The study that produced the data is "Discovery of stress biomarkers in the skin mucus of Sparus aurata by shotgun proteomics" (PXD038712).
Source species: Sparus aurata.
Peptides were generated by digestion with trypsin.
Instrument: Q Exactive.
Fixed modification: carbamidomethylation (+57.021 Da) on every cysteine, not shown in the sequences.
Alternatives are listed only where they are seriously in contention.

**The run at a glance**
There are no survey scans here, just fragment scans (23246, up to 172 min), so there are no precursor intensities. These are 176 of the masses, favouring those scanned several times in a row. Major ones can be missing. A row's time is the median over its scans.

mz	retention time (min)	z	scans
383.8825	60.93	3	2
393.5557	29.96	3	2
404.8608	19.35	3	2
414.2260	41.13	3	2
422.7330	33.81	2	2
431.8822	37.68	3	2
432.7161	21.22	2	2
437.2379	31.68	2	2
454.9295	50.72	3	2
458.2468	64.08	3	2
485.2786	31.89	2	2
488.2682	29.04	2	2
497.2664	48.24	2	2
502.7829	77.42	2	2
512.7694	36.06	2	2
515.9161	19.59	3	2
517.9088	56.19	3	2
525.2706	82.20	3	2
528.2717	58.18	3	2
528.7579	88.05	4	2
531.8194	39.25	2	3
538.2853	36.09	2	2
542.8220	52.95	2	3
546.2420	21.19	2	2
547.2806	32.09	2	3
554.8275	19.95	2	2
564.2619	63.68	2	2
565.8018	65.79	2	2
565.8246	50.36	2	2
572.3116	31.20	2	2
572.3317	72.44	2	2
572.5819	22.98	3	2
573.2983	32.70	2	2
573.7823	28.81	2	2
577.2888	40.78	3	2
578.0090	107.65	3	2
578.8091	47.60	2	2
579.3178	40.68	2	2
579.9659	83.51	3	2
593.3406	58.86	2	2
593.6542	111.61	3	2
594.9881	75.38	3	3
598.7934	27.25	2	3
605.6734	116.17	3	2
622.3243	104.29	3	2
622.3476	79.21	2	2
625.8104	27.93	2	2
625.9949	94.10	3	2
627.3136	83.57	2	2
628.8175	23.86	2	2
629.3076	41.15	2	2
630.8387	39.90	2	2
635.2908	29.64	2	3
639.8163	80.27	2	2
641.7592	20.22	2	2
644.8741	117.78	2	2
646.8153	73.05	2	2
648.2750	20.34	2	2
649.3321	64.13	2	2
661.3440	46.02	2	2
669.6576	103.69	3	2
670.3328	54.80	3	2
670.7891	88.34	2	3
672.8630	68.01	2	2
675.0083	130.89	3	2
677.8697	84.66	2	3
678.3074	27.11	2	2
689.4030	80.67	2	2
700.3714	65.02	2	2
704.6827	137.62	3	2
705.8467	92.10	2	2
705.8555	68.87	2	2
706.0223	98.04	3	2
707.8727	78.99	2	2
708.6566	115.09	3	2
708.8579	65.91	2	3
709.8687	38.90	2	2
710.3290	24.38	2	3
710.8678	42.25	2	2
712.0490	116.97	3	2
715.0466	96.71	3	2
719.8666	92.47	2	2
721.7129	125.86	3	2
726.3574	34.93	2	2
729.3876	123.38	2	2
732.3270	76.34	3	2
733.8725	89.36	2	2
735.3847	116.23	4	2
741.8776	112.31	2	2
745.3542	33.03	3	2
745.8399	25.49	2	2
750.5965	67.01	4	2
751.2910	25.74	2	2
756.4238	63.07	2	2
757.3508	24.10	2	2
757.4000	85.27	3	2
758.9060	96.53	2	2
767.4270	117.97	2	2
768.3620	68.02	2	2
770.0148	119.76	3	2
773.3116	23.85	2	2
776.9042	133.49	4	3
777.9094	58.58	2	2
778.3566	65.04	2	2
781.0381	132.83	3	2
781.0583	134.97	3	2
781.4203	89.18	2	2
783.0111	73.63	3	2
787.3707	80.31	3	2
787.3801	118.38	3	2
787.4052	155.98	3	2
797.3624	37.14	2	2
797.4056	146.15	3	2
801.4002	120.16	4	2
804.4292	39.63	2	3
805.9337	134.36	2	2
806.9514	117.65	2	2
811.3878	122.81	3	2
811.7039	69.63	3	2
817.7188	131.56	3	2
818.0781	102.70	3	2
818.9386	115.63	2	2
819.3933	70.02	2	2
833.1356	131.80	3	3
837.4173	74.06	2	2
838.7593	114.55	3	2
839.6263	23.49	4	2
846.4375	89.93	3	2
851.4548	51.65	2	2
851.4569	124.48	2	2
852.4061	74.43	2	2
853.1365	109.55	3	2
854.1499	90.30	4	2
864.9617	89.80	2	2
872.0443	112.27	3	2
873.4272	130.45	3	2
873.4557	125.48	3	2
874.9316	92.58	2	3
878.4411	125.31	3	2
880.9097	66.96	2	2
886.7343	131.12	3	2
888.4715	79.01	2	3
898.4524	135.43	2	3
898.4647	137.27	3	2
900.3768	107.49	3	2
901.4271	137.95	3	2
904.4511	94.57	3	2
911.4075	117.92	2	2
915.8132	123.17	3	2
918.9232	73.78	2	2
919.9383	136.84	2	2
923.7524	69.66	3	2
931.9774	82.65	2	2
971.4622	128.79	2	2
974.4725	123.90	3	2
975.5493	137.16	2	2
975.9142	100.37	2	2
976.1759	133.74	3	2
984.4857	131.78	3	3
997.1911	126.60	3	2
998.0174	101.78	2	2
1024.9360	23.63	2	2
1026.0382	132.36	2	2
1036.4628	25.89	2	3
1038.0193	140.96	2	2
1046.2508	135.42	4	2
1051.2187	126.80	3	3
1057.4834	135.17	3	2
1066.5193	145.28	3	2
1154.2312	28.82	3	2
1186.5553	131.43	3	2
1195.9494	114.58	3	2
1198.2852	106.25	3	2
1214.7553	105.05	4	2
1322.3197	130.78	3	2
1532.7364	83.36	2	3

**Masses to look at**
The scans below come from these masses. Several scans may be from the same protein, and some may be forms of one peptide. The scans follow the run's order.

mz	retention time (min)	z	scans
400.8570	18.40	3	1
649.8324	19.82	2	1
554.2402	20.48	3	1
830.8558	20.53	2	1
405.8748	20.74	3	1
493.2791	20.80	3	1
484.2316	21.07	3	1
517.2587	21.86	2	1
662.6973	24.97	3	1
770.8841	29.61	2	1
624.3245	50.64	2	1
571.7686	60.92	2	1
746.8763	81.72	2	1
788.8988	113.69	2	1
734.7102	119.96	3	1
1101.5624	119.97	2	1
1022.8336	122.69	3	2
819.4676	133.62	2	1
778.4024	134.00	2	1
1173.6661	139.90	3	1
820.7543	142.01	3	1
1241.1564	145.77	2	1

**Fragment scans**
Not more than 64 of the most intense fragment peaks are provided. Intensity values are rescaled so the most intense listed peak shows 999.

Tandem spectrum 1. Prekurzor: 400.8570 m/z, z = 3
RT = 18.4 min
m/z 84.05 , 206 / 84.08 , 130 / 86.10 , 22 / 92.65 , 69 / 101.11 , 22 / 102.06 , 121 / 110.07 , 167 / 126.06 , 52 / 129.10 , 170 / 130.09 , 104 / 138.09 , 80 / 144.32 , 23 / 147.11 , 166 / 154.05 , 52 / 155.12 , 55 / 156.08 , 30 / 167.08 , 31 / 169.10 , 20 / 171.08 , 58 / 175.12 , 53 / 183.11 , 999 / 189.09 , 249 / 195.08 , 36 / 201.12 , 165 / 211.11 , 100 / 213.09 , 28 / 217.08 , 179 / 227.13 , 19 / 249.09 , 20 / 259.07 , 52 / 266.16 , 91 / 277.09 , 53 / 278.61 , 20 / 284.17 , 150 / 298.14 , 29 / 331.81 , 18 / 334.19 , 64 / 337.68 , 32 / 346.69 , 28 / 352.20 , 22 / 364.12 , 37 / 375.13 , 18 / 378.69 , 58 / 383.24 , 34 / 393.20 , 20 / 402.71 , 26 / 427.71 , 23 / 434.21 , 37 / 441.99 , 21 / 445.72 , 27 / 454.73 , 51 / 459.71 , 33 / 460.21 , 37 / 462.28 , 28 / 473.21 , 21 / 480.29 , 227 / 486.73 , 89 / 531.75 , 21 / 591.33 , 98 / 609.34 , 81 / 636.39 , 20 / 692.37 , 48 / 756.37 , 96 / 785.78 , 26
Assignment: EVSEM[Oxidation]EPVHK
Confidence in the match: almost certain
Alternative assignments: none found
Protein: Plectin b (LOC115567390, A0A671WSJ2)
Annotated peaks:
* 84.05 = imm. E-H2O
* 84.08 = imm. K-NH3
* 101.11 = imm. K
* 102.06 = a1
* 110.07 = imm. H
* 129.10 = y1-H2O
* 130.09 = y1-NH3
* 147.11 = y1
* 201.12 = a2
* 211.11 = b2-H2O
* 266.16 = y2-H2O
* 284.17 = y2
* 298.14 = b3-H2O
* 334.19 = internal-PVH
* 346.69 = y6-CH4SO++
* 364.12 = internal-SEM[Oxidation]
* 378.69 = y6++
* 383.24 = y3
* 434.21 = y7-H2O++
* 454.73 = y8-CH4SO++
* 462.28 = y4-H2O
* 473.21 = internal-M[Oxidation]EPV
* 480.29 = y4
* 486.73 = y8++
* 591.33 = y5-H2O
* 609.34 = y5
* 692.37 = y6-CH4SO
* 756.37 = y6

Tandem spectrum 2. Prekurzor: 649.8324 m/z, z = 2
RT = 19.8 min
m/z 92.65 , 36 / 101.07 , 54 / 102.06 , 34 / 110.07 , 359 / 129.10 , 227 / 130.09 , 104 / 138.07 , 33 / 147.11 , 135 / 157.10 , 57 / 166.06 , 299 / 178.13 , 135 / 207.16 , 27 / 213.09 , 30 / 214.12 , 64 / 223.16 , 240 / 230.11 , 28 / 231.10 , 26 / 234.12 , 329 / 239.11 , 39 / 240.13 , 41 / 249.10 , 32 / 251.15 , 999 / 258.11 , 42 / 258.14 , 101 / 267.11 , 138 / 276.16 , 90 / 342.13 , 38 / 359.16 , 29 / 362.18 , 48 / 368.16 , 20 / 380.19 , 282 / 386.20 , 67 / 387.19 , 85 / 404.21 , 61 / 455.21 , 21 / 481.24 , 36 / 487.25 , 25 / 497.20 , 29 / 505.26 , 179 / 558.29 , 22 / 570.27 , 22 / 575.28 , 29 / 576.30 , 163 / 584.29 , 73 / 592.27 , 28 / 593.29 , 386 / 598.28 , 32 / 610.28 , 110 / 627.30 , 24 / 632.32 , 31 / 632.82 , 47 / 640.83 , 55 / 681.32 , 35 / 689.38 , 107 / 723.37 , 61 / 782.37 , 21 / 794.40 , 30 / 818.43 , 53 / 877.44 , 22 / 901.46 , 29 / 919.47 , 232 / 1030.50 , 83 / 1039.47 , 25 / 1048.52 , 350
Assignment: LHETEIATQEK
Confidence in the match: almost certain
Alternative assignments: none found
Protein: Plectin b (LOC115567390, A0A671WSJ2)
Annotated peaks:
* 101.07 = imm. Q
* 102.06 = imm. E
* 110.07 = imm. H
* 129.10 = y1-H2O
* 130.09 = y1-NH3
* 147.11 = y1
* 213.09 = internal-ET-H2O
* 223.16 = a2
* 230.11 = internal-TQ
* 231.10 = internal-ET
* 239.11 = internal-HE-CO
* 249.10 = internal-HE-H2O
* 251.15 = b2
* 258.11 = internal-QE
* 258.14 = y2-H2O
* 267.11 = internal-HE
* 276.16 = y2
* 359.16 = internal-TQE
* 368.16 = internal-HET
* 380.19 = b3
* 386.20 = y3-H2O
* 387.19 = y3-NH3
* 404.21 = y3
* 481.24 = b4
* 487.25 = y4-H2O
* 497.20 = internal-HETE
* 505.26 = y4
* 558.29 = y5-H2O
* 576.30 = y5
* 584.29 = y10-H2O++
* 592.27 = b5-H2O
* 593.29 = y10++
* 610.28 = b5
* 640.83 = p-H2O++
* 689.38 = y6
* 723.37 = b6
* 794.40 = b7
* 818.43 = y7
* 877.44 = b8-H2O
* 901.46 = y8-H2O
* 919.47 = y8
* 1030.50 = y9-H2O
* 1048.52 = y9

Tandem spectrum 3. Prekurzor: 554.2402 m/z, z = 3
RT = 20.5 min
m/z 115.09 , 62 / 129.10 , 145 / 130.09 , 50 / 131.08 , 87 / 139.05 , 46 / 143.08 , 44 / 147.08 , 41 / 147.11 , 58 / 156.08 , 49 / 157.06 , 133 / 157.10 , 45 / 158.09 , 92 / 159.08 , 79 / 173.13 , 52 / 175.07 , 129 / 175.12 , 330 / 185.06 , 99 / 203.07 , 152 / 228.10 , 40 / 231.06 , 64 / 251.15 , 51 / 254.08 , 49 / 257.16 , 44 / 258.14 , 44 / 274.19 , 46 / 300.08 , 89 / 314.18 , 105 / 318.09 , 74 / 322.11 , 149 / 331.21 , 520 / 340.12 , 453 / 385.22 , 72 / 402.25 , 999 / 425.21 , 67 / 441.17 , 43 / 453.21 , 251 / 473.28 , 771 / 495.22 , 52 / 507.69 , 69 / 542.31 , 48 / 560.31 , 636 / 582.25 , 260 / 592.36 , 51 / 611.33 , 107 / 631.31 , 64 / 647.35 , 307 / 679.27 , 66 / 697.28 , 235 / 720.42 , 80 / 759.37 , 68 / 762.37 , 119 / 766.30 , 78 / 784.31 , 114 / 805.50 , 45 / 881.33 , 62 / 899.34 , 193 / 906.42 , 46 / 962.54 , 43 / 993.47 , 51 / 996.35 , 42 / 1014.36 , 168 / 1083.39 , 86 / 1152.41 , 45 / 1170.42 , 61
Assignment: SDHIEDSDDSSAAGVR
Confidence in the match: more likely than not
Alternative assignments: none found
Annotated peaks:
* 115.09 = internal-AA-CO
* 129.10 = internal-GV-CO
* 131.08 = internal-SA-CO
* 143.08 = internal-AA
* 157.10 = internal-GV
* 158.09 = y1-NH3
* 159.08 = internal-SA
* 175.07 = a2
* 175.12 = y1
* 185.06 = b2-H2O
* 203.07 = b2
* 231.06 = internal-DD
* 251.15 = internal-HI
* 257.16 = y2-NH3
* 274.19 = y2
* 300.08 = internal-DSD-H2O
* 314.18 = y3-NH3
* 318.09 = internal-DSD
* 322.11 = b3-H2O
* 331.21 = y3
* 340.12 = b3
* 385.22 = y4-NH3
* 402.25 = y4
* 425.21 = a4
* 441.17 = b8-H2O++
* 453.21 = b4
* 473.28 = y5
* 495.22 = internal-DHIE
* 507.69 = b9++
* 542.31 = y6-H2O
* 560.31 = y6
* 582.25 = b5
* 647.35 = y7
* 679.27 = b6-H2O
* 697.28 = b6
* 762.37 = y8
* 766.30 = b7-H2O
* 784.31 = b7
* 881.33 = b8-H2O
* 899.34 = b8
* 996.35 = b9-H2O
* 1014.36 = b9
* 1083.39 = b10-H2O
* 1170.42 = b11-H2O

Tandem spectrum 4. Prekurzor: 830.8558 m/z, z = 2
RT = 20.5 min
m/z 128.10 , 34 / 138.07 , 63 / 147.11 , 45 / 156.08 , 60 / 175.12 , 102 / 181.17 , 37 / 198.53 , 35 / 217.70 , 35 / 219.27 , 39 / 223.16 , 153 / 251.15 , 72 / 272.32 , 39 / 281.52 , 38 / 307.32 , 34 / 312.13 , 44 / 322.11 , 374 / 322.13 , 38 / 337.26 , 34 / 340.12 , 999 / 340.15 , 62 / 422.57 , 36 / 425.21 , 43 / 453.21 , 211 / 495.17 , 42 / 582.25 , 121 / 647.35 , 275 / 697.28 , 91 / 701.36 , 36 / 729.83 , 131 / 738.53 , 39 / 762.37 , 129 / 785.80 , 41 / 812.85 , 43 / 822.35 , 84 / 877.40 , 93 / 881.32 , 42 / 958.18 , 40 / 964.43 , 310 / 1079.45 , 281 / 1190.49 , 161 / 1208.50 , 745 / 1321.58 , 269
Assignment: SDHIEDSDDSSAAGVR
Confidence in the match: more likely than not
Alternative assignments: none found
Annotated peaks:
* 175.12 = y1
* 223.16 = internal-HI-CO
* 251.15 = internal-HI
* 312.13 = a3
* 322.11 = b3-H2O
* 340.12 = b3
* 425.21 = a4
* 453.21 = b4
* 582.25 = b5
* 647.35 = y7
* 697.28 = b6
* 729.83 = y14++
* 762.37 = y8
* 877.40 = y9
* 881.32 = b8-H2O
* 964.43 = y10
* 1079.45 = y11
* 1190.49 = y12-H2O
* 1208.50 = y12
* 1321.58 = y13

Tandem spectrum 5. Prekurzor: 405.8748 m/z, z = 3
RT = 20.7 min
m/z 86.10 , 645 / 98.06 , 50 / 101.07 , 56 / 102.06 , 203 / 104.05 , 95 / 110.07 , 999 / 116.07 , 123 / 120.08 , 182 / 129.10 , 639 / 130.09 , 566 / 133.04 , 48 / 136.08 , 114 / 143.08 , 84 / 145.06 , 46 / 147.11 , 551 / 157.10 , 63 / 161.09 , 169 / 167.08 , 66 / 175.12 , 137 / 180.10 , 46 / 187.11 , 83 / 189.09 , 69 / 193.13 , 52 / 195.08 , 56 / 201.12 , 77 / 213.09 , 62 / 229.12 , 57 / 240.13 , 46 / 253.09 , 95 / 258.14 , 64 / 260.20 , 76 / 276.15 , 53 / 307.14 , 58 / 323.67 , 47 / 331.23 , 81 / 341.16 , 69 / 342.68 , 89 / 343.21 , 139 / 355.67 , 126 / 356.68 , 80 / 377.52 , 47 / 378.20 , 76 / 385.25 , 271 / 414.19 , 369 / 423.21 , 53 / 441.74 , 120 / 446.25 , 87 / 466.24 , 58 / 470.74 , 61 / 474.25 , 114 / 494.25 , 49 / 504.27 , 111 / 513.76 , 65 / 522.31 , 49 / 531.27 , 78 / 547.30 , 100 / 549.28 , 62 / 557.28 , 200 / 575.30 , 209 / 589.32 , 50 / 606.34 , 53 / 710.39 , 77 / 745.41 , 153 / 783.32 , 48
Assignment: RVSMTHDLEK
Confidence in the match: almost certain
Alternative assignments: none found
Protein: Lysine--tRNA ligase (KARS1, A0A671XL88)
Annotated peaks:
* 86.10 = imm. L/I
* 102.06 = imm. E
* 104.05 = imm. M
* 110.07 = imm. H
* 120.08 = b2-NH3++
* 129.10 = y1-H2O
* 130.09 = y1-NH3
* 147.11 = y1
* 187.11 = internal-VS
* 201.12 = internal-DL-CO
* 229.12 = internal-DL
* 253.09 = internal-HD
* 258.14 = y2-H2O
* 276.15 = y2
* 343.21 = b3
* 356.68 = b6++
* 414.19 = b7++
* 446.25 = a4
* 470.74 = b8++
* 474.25 = b4
* 504.27 = y4
* 547.30 = a5
* 557.28 = b5-H2O
* 575.30 = b5

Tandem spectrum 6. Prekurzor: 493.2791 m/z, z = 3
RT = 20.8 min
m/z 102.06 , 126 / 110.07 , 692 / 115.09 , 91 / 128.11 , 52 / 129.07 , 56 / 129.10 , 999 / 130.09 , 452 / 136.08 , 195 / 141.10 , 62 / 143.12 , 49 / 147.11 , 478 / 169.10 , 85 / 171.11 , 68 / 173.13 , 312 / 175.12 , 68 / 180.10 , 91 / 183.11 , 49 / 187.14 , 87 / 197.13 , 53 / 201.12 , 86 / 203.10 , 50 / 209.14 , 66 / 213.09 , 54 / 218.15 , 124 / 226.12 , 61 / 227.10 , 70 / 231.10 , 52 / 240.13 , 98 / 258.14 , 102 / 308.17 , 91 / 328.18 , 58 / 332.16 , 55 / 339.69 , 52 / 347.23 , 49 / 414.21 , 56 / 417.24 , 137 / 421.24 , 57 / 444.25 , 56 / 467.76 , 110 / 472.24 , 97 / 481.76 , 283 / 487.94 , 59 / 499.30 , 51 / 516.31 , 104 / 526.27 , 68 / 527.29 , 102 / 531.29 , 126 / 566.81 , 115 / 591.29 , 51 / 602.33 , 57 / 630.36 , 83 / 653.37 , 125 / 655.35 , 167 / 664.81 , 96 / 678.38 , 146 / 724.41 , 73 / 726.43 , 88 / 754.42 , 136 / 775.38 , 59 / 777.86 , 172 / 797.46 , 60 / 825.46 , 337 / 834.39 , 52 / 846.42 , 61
Assignment: ERQIQVAHVAAQK
Confidence in the match: almost certain
Alternative assignments: none found
Protein: Plectin b (LOC115567390, A0A671WSJ2)
Annotated peaks:
* 102.06 = a1
* 110.07 = imm. H
* 129.10 = y1-H2O
* 130.09 = y1-NH3
* 143.12 = internal-VA-CO
* 147.11 = y1
* 171.11 = internal-VA
* 258.14 = y2-NH3
* 308.17 = internal-VAH
* 328.18 = b5++
* 414.21 = b3
* 417.24 = y4
* 481.76 = b8++
* 499.30 = a4
* 516.31 = y5
* 527.29 = b4
* 531.29 = b9++
* 566.81 = b10++
* 602.33 = b11++
* 653.37 = y6
* 655.35 = b5
* 724.41 = y7
* 726.43 = a6
* 754.42 = b6
* 797.46 = a7
* 825.46 = b7

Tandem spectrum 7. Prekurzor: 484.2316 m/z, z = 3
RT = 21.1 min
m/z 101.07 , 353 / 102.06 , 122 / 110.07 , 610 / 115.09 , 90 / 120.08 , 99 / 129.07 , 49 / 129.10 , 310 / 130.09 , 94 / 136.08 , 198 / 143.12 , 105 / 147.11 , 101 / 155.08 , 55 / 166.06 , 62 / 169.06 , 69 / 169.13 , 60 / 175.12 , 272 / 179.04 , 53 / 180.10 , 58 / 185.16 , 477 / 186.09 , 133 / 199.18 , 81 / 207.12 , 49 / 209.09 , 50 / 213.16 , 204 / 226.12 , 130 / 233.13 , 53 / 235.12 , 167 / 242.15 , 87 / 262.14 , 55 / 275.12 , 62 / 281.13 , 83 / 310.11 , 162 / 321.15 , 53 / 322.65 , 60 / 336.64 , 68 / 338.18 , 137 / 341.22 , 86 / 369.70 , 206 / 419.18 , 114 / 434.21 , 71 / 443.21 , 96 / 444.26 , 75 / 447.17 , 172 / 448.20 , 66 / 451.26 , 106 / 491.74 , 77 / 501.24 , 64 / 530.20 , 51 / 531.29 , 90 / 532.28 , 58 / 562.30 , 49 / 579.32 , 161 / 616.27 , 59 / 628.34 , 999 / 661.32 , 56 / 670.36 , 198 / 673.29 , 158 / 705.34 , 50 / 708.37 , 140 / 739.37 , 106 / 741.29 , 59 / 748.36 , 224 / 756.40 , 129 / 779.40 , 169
Assignment: DGHHPQAEQIYR
Confidence in the match: almost certain
Alternative assignments: none found
Protein: Plectin b (LOC115567390, A0A671WSJ2)
Annotated peaks:
* 101.07 = imm. Q
* 102.06 = imm. E
* 110.07 = imm. H
* 136.08 = imm. Y
* 175.12 = y1
* 310.11 = b3
* 321.15 = y2-NH3
* 336.64 = b6++
* 338.18 = y2
* 419.18 = a4
* 447.17 = b4
* 451.26 = y3
* 562.30 = y4-NH3
* 579.32 = y4
* 708.37 = y5
* 779.40 = y6

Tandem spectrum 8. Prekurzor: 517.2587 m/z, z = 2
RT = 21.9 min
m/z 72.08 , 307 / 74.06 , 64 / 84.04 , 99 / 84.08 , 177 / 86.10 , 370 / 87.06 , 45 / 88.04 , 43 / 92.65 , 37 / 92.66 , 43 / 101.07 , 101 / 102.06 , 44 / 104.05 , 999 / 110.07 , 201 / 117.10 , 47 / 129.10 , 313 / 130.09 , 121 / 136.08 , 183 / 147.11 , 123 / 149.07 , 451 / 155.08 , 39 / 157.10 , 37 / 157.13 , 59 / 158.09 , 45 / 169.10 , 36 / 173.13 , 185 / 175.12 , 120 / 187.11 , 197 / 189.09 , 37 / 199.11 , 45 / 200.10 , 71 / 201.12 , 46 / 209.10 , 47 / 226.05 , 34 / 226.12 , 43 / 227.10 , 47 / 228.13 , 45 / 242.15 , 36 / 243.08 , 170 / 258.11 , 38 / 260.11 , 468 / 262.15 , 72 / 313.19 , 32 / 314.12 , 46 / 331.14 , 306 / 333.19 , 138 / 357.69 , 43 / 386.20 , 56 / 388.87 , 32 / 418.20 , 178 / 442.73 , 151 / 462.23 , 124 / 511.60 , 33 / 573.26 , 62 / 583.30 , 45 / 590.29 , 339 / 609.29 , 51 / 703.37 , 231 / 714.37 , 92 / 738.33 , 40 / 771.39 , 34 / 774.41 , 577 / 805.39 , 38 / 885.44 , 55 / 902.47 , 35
Assignment: MQAIQEASR
Confidence in the match: almost certain
Alternative assignments: none found
Protein: Plectin b (LOC115567390, A0A671WSJ2)
Annotated peaks:
* 84.04 = imm. E-H2O
* 86.10 = imm. L/I
* 101.07 = imm. Q
* 102.06 = imm. E
* 104.05 = imm. M
* 158.09 = y1-NH3
* 175.12 = y1
* 200.10 = internal-QA
* 242.15 = internal-IQ
* 243.08 = b2-NH3
* 258.11 = internal-QE
* 260.11 = b2
* 262.15 = y2
* 313.19 = internal-QAI
* 314.12 = b3-NH3
* 331.14 = b3
* 333.19 = y3
* 442.73 = y8-H2O++
* 462.23 = y4
* 573.26 = y5-NH3
* 590.29 = y5
* 703.37 = y6
* 774.41 = y7
* 885.44 = y8-NH3
* 902.47 = y8

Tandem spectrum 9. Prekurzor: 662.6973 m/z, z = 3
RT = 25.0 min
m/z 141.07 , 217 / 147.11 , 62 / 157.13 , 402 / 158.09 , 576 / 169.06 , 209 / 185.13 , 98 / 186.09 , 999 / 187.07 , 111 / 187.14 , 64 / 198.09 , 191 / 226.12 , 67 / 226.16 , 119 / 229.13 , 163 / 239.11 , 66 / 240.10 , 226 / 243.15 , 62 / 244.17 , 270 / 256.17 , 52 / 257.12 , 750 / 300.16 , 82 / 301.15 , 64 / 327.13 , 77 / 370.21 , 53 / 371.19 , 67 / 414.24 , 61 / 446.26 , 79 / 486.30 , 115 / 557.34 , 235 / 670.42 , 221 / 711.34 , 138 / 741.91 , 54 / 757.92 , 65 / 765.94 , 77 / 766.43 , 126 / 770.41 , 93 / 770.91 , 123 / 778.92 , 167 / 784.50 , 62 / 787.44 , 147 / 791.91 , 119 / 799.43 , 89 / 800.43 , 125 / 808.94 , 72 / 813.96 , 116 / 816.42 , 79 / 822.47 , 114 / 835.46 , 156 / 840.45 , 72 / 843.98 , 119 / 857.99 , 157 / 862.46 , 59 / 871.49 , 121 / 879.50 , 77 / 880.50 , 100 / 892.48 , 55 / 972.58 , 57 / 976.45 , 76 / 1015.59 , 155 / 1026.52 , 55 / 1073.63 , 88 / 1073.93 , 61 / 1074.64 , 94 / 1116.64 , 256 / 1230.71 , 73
Assignment: ALDQLSQVNRNM[Oxidation]LVQIK
Confidence in the match: less likely
Alternative assignments: none found
Protein: Rapunzel (rpz, A0A671W1X8), if the peptide is right
Annotated peaks:
* 147.11 = y1
* 157.13 = a2
* 185.13 = b2
* 244.17 = y4++
* 300.16 = b3
* 835.46 = y14-NH3++
* 892.48 = y15-H2O++

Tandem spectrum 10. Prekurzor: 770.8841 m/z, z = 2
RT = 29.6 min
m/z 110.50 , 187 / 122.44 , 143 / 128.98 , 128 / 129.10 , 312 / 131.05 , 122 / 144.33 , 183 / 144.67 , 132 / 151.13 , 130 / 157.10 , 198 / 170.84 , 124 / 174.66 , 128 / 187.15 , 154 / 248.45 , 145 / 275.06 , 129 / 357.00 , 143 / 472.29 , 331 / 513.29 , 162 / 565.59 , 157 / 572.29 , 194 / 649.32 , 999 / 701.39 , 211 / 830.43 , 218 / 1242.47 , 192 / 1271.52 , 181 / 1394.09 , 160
Assignment: GVSPGPSEESAAPVTR
Confidence in the match: highly likely
Alternative assignments: none found
Protein: AT hook containing transcription factor 1 (ahctf1, A0A671UV45)
Annotated peaks:
* 129.10 = a2
* 157.10 = b2
* 472.29 = y4
* 572.29 = y11++
* 649.32 = y13++
* 701.39 = y7
* 830.43 = y8

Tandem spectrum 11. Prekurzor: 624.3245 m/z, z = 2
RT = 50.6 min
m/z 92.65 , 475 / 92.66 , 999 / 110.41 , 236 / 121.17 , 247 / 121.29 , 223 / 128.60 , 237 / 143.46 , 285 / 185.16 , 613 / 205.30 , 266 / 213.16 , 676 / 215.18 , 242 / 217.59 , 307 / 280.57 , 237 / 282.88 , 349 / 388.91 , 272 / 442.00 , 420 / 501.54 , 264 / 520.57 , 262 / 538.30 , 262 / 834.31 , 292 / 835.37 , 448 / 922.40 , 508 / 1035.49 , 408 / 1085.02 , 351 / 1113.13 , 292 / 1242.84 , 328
Assignment: VLLSGCNLSER
Confidence in the match: highly likely
Alternative assignments: none found
Protein: B30.2/SPRY domain-containing protein (LOC115577016, A0A671YWH1)
Annotated peaks:
* 185.16 = a2
* 213.16 = b2
* 835.37 = y7
* 922.40 = y8
* 1035.49 = y9

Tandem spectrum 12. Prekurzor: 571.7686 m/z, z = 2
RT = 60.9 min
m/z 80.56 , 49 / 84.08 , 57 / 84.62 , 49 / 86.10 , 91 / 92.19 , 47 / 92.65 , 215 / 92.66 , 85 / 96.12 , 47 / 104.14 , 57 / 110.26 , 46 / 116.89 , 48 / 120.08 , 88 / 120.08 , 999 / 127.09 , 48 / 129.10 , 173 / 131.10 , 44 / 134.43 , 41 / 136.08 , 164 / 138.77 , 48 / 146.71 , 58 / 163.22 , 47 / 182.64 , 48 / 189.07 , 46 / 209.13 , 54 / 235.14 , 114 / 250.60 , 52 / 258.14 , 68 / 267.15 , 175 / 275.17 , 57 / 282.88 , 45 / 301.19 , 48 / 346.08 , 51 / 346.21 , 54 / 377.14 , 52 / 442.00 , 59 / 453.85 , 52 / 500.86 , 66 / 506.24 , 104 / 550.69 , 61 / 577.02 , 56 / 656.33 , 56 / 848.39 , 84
Assignment: FFDNLCAQK
Confidence in the match: almost certain
Alternative assignments: none found
Protein: Lysine--tRNA ligase (KARS1, A0A671XL88)
Annotated peaks:
* 84.08 = imm. K-NH3
* 86.10 = imm. L/I
* 120.08 = imm. F
* 129.10 = y1-H2O
* 258.14 = y2-NH3
* 267.15 = a2
* 275.17 = y2
* 346.21 = y3
* 377.14 = internal-FDN
* 506.24 = y4
* 848.39 = y7

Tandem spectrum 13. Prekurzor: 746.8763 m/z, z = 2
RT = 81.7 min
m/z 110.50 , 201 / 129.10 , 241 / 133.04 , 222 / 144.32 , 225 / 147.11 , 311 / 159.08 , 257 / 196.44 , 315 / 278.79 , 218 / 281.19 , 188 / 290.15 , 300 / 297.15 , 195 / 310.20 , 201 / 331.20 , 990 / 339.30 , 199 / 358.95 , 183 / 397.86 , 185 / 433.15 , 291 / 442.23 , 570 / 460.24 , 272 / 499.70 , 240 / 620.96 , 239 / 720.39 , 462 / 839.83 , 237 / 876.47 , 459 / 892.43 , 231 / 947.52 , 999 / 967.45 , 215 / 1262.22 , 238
Assignment: GTNCIAGVFIEPSK
Confidence in the match: almost certain
Alternative assignments: none found
Protein: Plectin b (LOC115567390, A0A671WSJ2)
Annotated peaks:
* 129.10 = y1-H2O
* 133.04 = imm. C(cam)
* 147.11 = y1
* 159.08 = b2
* 331.20 = y3
* 433.15 = b4
* 442.23 = y4-H2O
* 460.24 = y4
* 720.39 = y6
* 876.47 = y8
* 947.52 = y9

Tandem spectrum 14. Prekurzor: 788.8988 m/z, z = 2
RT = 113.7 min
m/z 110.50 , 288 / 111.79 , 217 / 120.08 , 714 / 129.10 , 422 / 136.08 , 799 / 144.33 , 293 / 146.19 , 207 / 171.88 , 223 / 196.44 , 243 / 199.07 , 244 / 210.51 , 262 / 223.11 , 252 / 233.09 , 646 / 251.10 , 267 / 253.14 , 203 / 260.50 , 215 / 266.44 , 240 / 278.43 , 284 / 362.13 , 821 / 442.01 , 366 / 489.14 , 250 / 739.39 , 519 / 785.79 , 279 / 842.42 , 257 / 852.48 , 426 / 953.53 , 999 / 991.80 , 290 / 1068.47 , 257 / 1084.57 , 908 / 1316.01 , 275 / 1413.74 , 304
Assignment: YSELMTLTSQYIK
Confidence in the match: almost certain
Alternative assignments: none found
Protein: Plectin b (LOC115567390, A0A671WSJ2)
Annotated peaks:
* 129.10 = y1-H2O
* 136.08 = imm. Y
* 223.11 = a2
* 233.09 = b2-H2O
* 251.10 = b2
* 362.13 = b3-H2O
* 739.39 = y6
* 852.48 = y7
* 953.53 = y8
* 1084.57 = y9
* 1413.74 = y12

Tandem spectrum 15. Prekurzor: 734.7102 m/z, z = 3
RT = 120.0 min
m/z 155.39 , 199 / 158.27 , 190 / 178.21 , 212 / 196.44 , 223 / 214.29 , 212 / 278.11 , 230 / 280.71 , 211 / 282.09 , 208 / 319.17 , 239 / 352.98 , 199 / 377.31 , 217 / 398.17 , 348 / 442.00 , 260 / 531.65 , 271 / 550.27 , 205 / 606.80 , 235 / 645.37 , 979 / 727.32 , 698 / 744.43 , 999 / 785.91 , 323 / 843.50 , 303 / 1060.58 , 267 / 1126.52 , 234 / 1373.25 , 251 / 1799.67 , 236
Assignment: YNNLQPGDQLTDVVLNVSGR
Confidence in the match: highly likely
Alternative assignments: none found
Protein: Lysine--tRNA ligase (KARS1, A0A671XL88)
Annotated peaks:
* 278.11 = b2
* 319.17 = y3
* 398.17 = internal-QPGD
* 645.37 = y6
* 744.43 = y7
* 843.50 = y8
* 1126.52 = b10-NH3

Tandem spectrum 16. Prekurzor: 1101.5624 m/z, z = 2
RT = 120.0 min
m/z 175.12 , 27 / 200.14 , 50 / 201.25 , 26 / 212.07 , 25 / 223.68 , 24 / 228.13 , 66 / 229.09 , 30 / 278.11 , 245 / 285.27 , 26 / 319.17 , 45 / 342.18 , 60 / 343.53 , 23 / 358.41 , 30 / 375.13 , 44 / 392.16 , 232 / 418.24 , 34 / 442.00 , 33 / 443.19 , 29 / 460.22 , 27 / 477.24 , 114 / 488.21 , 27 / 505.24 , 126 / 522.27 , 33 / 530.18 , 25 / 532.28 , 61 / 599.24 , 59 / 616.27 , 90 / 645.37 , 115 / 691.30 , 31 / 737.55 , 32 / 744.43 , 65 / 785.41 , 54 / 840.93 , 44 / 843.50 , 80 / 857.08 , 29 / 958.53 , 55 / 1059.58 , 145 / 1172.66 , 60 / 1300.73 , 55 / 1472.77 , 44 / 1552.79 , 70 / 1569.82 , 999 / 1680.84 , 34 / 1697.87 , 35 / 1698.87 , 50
The same neutral mass as scan 15, in a different charge state and at about the same time. The peaks in common include that scan's b2, y3, y6, y7 and y8.
Assignment: YNNLQPGDQLTDVVLNVSGR
Confidence in the match: almost certain
Alternative assignments: none found
Protein: Lysine--tRNA ligase (KARS1, A0A671XL88)
Annotated peaks:
* 175.12 = y1
* 200.14 = internal-NL-CO
* 228.13 = internal-NL
* 229.09 = internal-NN
* 278.11 = b2
* 319.17 = y3
* 342.18 = internal-NNL
* 375.13 = b3-NH3
* 392.16 = b3
* 418.24 = y4
* 477.24 = a4
* 488.21 = b4-NH3
* 505.24 = b4
* 532.28 = y5
* 616.27 = b5-NH3
* 645.37 = y6
* 744.43 = y7
* 785.41 = y15++
* 840.93 = y16-NH3++
* 843.50 = y8
* 958.53 = y9
* 1059.58 = y10
* 1172.66 = y11
* 1300.73 = y12
* 1472.77 = y14
* 1552.79 = y15-NH3
* 1569.82 = y15
* 1680.84 = y16-NH3
* 1697.87 = y16
* 1698.87 = y16 13C

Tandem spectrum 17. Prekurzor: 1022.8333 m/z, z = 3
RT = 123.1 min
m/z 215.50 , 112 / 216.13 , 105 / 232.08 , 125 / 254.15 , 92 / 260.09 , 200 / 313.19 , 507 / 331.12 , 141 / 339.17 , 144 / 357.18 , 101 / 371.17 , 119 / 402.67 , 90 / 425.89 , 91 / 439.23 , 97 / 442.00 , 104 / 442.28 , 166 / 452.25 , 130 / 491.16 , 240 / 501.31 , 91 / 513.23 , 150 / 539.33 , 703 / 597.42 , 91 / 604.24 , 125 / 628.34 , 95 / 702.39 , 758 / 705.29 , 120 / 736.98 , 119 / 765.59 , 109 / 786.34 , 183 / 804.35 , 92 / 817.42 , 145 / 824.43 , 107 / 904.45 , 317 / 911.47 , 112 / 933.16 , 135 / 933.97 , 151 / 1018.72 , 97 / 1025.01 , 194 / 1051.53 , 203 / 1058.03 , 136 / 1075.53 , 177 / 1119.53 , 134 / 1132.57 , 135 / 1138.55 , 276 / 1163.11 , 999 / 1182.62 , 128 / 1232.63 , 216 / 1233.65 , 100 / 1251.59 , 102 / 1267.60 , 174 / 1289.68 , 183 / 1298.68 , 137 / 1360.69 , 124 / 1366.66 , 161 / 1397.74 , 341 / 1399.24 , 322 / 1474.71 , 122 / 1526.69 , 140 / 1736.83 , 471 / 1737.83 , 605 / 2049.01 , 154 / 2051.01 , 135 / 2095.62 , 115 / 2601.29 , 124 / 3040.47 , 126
Assignment: SGDACITVLTPSKPLCVESFSDYPPLGR
Confidence in the match: almost certain
Alternative assignments: none found
Protein: Elongation factor 1-alpha (LOC115578801, A0A671YTW0)
Annotated peaks:
* 216.13 = internal-SK
* 232.08 = internal-AC
* 260.09 = b3
* 313.19 = internal-PSK
* 331.12 = b4
* 371.17 = internal-PLC
* 442.28 = y4
* 491.16 = b5
* 539.33 = y5
* 604.24 = b6
* 702.39 = y6
* 705.29 = b7
* 786.34 = b8-H2O
* 804.35 = b8
* 817.42 = y7
* 904.45 = y8
* 1025.01 = y18++
* 1051.53 = y9
* 1075.53 = y19++
* 1138.55 = y10
* 1267.60 = y11
* 1366.66 = y12
* 1526.69 = y13
* 1736.83 = y15
* 1737.83 = y15 13C
* 2049.01 = y18

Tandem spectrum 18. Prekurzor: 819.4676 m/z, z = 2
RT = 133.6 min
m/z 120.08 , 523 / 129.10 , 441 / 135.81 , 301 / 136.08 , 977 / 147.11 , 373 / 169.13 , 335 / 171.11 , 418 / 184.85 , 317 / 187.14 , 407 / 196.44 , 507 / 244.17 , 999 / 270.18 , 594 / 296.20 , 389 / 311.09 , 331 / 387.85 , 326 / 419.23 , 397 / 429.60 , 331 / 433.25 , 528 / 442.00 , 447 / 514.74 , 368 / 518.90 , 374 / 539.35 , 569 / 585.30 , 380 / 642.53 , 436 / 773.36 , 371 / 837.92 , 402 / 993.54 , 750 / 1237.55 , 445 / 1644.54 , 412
Assignment: LGVYVIGFSYPVVPK
Confidence in the match: almost certain
Alternative assignments: none found
Protein: 2-amino-3-ketobutyrate coenzyme A ligase, mitochondrial (GCAT, A0A671YMF8)
Annotated peaks:
* 120.08 = imm. F
* 129.10 = y1-H2O
* 136.08 = imm. Y
* 147.11 = y1
* 171.11 = b2
* 244.17 = y2
* 270.18 = b3
* 296.20 = internal-PVV
* 419.23 = internal-GVYV
* 433.25 = b4
* 539.35 = y5
* 993.54 = y9

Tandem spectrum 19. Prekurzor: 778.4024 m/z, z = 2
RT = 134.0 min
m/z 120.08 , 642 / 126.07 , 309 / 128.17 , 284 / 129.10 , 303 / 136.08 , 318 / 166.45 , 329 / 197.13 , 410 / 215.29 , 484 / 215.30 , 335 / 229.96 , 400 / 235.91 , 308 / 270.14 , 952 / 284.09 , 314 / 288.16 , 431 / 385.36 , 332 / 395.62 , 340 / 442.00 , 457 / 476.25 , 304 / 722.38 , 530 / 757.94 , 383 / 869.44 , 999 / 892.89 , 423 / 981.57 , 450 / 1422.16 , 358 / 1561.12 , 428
Assignment: SSLANTIFGEELFK
Confidence in the match: about even
Alternative assignments: none found
Protein: GTPase IMAP family member 7-like (LOC115589571, A0A671UN62), if the peptide is right
Annotated peaks:
* 120.08 = imm. F
* 129.10 = y1-H2O
* 270.14 = b3-H2O
* 288.16 = b3
* 476.25 = internal-NTIF
* 722.38 = y6
* 869.44 = y7

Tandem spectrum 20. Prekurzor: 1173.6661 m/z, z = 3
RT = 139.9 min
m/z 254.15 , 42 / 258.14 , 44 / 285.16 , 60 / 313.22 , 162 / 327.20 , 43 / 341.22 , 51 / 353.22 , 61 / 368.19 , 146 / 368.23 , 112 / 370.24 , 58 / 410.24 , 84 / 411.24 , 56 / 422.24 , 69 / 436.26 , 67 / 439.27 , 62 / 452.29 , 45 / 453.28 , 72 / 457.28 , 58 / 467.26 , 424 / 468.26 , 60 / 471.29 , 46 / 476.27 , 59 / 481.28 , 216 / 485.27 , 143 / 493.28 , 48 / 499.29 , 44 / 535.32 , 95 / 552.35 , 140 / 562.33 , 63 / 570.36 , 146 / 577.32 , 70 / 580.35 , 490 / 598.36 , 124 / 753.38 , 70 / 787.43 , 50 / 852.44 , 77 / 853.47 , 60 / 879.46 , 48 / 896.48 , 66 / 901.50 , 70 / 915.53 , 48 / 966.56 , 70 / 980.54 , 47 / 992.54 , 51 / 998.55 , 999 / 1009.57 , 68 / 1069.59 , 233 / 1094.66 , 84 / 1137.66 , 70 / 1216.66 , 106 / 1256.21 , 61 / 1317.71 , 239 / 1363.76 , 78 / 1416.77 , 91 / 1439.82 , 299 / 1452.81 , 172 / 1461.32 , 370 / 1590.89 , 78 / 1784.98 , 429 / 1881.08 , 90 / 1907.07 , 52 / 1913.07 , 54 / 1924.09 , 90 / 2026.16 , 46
Assignment: IGGIGTVPVGR[Deamidated]VETGVLKPGTLVTFAPPNLTTEVK
Confidence in the match: about even
Alternative assignments: none found
Protein: Elongation factor 1-alpha (LOC115578801, A0A671YTW0), if the peptide is right
Annotated peaks:
* 254.15 = internal-PVG
* 258.14 = internal-GTV
* 285.16 = internal-GGIG
* 313.22 = a4
* 341.22 = b4
* 353.22 = internal-VPVG
* 411.24 = internal-PVGR[Deamidated]
* 422.24 = internal-PPNL
* 471.29 = a6
* 476.27 = y4
* 481.28 = b6-H2O
* 499.29 = b6
* 570.36 = a7
* 577.32 = y5
* 580.35 = b7-H2O
* 598.36 = b7
* 901.50 = y8
* 980.54 = y9-H2O
* 998.55 = y9
* 1069.59 = y10
* 1216.66 = y11
* 1256.21 = y24++
* 1317.71 = y12
* 1416.77 = y13
* 1452.81 = y28-NH3++
* 1461.32 = y28++
* 1784.98 = y17
* 1913.07 = y18
* 2026.16 = y19

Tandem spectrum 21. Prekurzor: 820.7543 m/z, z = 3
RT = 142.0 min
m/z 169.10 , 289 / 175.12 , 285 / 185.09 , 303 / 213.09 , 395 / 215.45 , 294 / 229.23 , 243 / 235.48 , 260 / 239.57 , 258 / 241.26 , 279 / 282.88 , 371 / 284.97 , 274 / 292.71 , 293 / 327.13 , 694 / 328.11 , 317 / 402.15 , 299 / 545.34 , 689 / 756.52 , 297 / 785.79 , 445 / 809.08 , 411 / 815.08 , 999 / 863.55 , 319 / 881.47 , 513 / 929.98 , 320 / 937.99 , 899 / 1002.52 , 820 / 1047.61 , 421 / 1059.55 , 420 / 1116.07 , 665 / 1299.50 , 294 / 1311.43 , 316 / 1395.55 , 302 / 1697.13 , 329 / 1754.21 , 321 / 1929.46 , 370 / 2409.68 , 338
Assignment: QTNLENLEQAFGVAERDLGVTR
Confidence in the match: about even
Alternative assignments: none found
Protein: Plectin b (LOC115567390, A0A671WSJ2), if the peptide is right
Annotated peaks:
* 175.12 = y1
* 213.09 = b2-NH3
* 327.13 = b3-NH3
* 545.34 = y5
* 815.08 = p-NH3+++
* 937.99 = y17++
* 1002.52 = y18++
* 1116.07 = y20++

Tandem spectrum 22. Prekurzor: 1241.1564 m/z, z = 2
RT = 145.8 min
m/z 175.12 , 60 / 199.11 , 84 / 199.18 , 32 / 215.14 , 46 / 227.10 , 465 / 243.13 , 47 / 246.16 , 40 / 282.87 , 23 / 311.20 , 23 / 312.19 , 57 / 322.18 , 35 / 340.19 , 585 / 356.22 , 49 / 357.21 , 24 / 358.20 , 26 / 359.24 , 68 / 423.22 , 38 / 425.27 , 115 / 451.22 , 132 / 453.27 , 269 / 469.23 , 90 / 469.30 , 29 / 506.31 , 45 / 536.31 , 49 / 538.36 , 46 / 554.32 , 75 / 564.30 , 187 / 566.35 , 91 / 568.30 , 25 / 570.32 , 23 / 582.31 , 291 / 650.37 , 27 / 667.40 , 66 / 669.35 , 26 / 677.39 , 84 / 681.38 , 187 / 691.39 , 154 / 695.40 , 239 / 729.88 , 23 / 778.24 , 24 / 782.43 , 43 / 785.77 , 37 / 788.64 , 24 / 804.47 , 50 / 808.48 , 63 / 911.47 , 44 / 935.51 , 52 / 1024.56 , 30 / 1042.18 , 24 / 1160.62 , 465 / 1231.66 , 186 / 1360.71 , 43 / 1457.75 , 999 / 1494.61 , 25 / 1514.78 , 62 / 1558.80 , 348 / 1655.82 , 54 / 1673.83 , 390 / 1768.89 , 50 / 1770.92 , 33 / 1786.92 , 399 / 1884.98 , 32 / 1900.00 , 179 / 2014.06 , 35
Assignment: ELPELILDTPEAPQMLGQFIAR
Confidence in the match: almost certain
Alternative assignments: none found
Protein: Programmed cell death protein 4 (pdcd4a, A0A671X7B3)
Annotated peaks:
* 175.12 = y1
* 199.11 = internal-TP
* 215.14 = a2
* 227.10 = internal-PE
* 243.13 = b2
* 246.16 = y2
* 312.19 = a3
* 322.18 = b3-H2O
* 340.19 = b3
* 356.22 = internal-ELI
* 359.24 = y3
* 451.22 = b4-H2O
* 453.27 = internal-LPEL
* 469.23 = b4
* 469.30 = internal-ELIL
* 506.31 = y4
* 554.32 = a5
* 564.30 = b5-H2O
* 566.35 = internal-PELIL
* 582.31 = b5
* 667.40 = a6
* 677.39 = b6-H2O
* 681.38 = internal-PELILD
* 691.39 = y6
* 695.40 = b6
* 804.47 = y7
* 808.48 = b7
* 935.51 = y8
* 1024.56 = b9
* 1160.62 = y10
* 1231.66 = y11
* 1360.71 = y12
* 1457.75 = y13
* 1558.80 = y14
* 1655.82 = y15-H2O
* 1673.83 = y15
* 1768.89 = y16-H2O
* 1786.92 = y16
* 1900.00 = y17

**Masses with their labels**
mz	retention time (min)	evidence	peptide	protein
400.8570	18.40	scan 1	EVSEM[Oxidation]EPVHK	Plectin b (A0A671WSJ2)
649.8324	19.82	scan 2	LHETEIATQEK	Plectin b (A0A671WSJ2)
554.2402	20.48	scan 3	SDHIEDSDDSSAAGVR (uncertain)	-
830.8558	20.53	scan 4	SDHIEDSDDSSAAGVR (uncertain)	-
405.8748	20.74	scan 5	RVSMTHDLEK	KARS1
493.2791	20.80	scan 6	ERQIQVAHVAAQK	Plectin b (A0A671WSJ2)
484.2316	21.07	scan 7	DGHHPQAEQIYR	Plectin b (A0A671WSJ2)
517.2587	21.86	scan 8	MQAIQEASR	Plectin b (A0A671WSJ2)
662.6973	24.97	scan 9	ALDQLSQVNRNM[Oxidation]LVQIK (only a guess)	rpz, if the peptide is right
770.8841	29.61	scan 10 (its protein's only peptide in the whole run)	GVSPGPSEESAAPVTR	ahctf1 (rests on one peptide)
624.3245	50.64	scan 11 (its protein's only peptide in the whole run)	VLLSGCNLSER	B30.2/SPRY domain-containing protein (A0A671YWH1) (rests on one peptide)
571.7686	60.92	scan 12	FFDNLCAQK	KARS1
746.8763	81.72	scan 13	GTNCIAGVFIEPSK	Plectin b (A0A671WSJ2)
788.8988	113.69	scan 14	YSELMTLTSQYIK	Plectin b (A0A671WSJ2)
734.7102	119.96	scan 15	YNNLQPGDQLTDVVLNVSGR	KARS1
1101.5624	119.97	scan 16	YNNLQPGDQLTDVVLNVSGR	KARS1
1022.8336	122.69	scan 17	SGDACITVLTPSKPLCVESFSDYPPLGR	Elongation factor 1-alpha (A0A671YTW0)
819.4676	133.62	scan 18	LGVYVIGFSYPVVPK	GCAT
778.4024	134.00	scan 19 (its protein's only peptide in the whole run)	SSLANTIFGEELFK (uncertain)	GTPase IMAP family member 7-like (A0A671UN62), if the peptide is right (rests on one peptide)
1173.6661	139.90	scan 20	IGGIGTVPVGR[Deamidated]VETGVLKPGTLVTFAPPNLTTEVK (only a guess)	Elongation factor 1-alpha (A0A671YTW0), if the peptide is right
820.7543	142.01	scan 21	QTNLENLEQAFGVAERDLGVTR (uncertain)	Plectin b (A0A671WSJ2), if the peptide is right
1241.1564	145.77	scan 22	ELPELILDTPEAPQMLGQFIAR	pdcd4a

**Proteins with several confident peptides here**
- Scans 1, 2, 6, 7, 8, 13 and 14: 7 peptides of Plectin b (LOC115567390, A0A671WSJ2). These scans cover residues 513-524, 1377-1389, 1614-1626, 2361-2369, 2462-2472, 3053-3062 and 3066-3079 of its 4581 residues. Scan 21 may belong here too.
- Scans 5, 12, 15 and 16: 3 peptides of Lysine--tRNA ligase (KARS1, A0A671XL88). These scans cover residues 100-119, 381-390 and 410-418 of its 577 residues.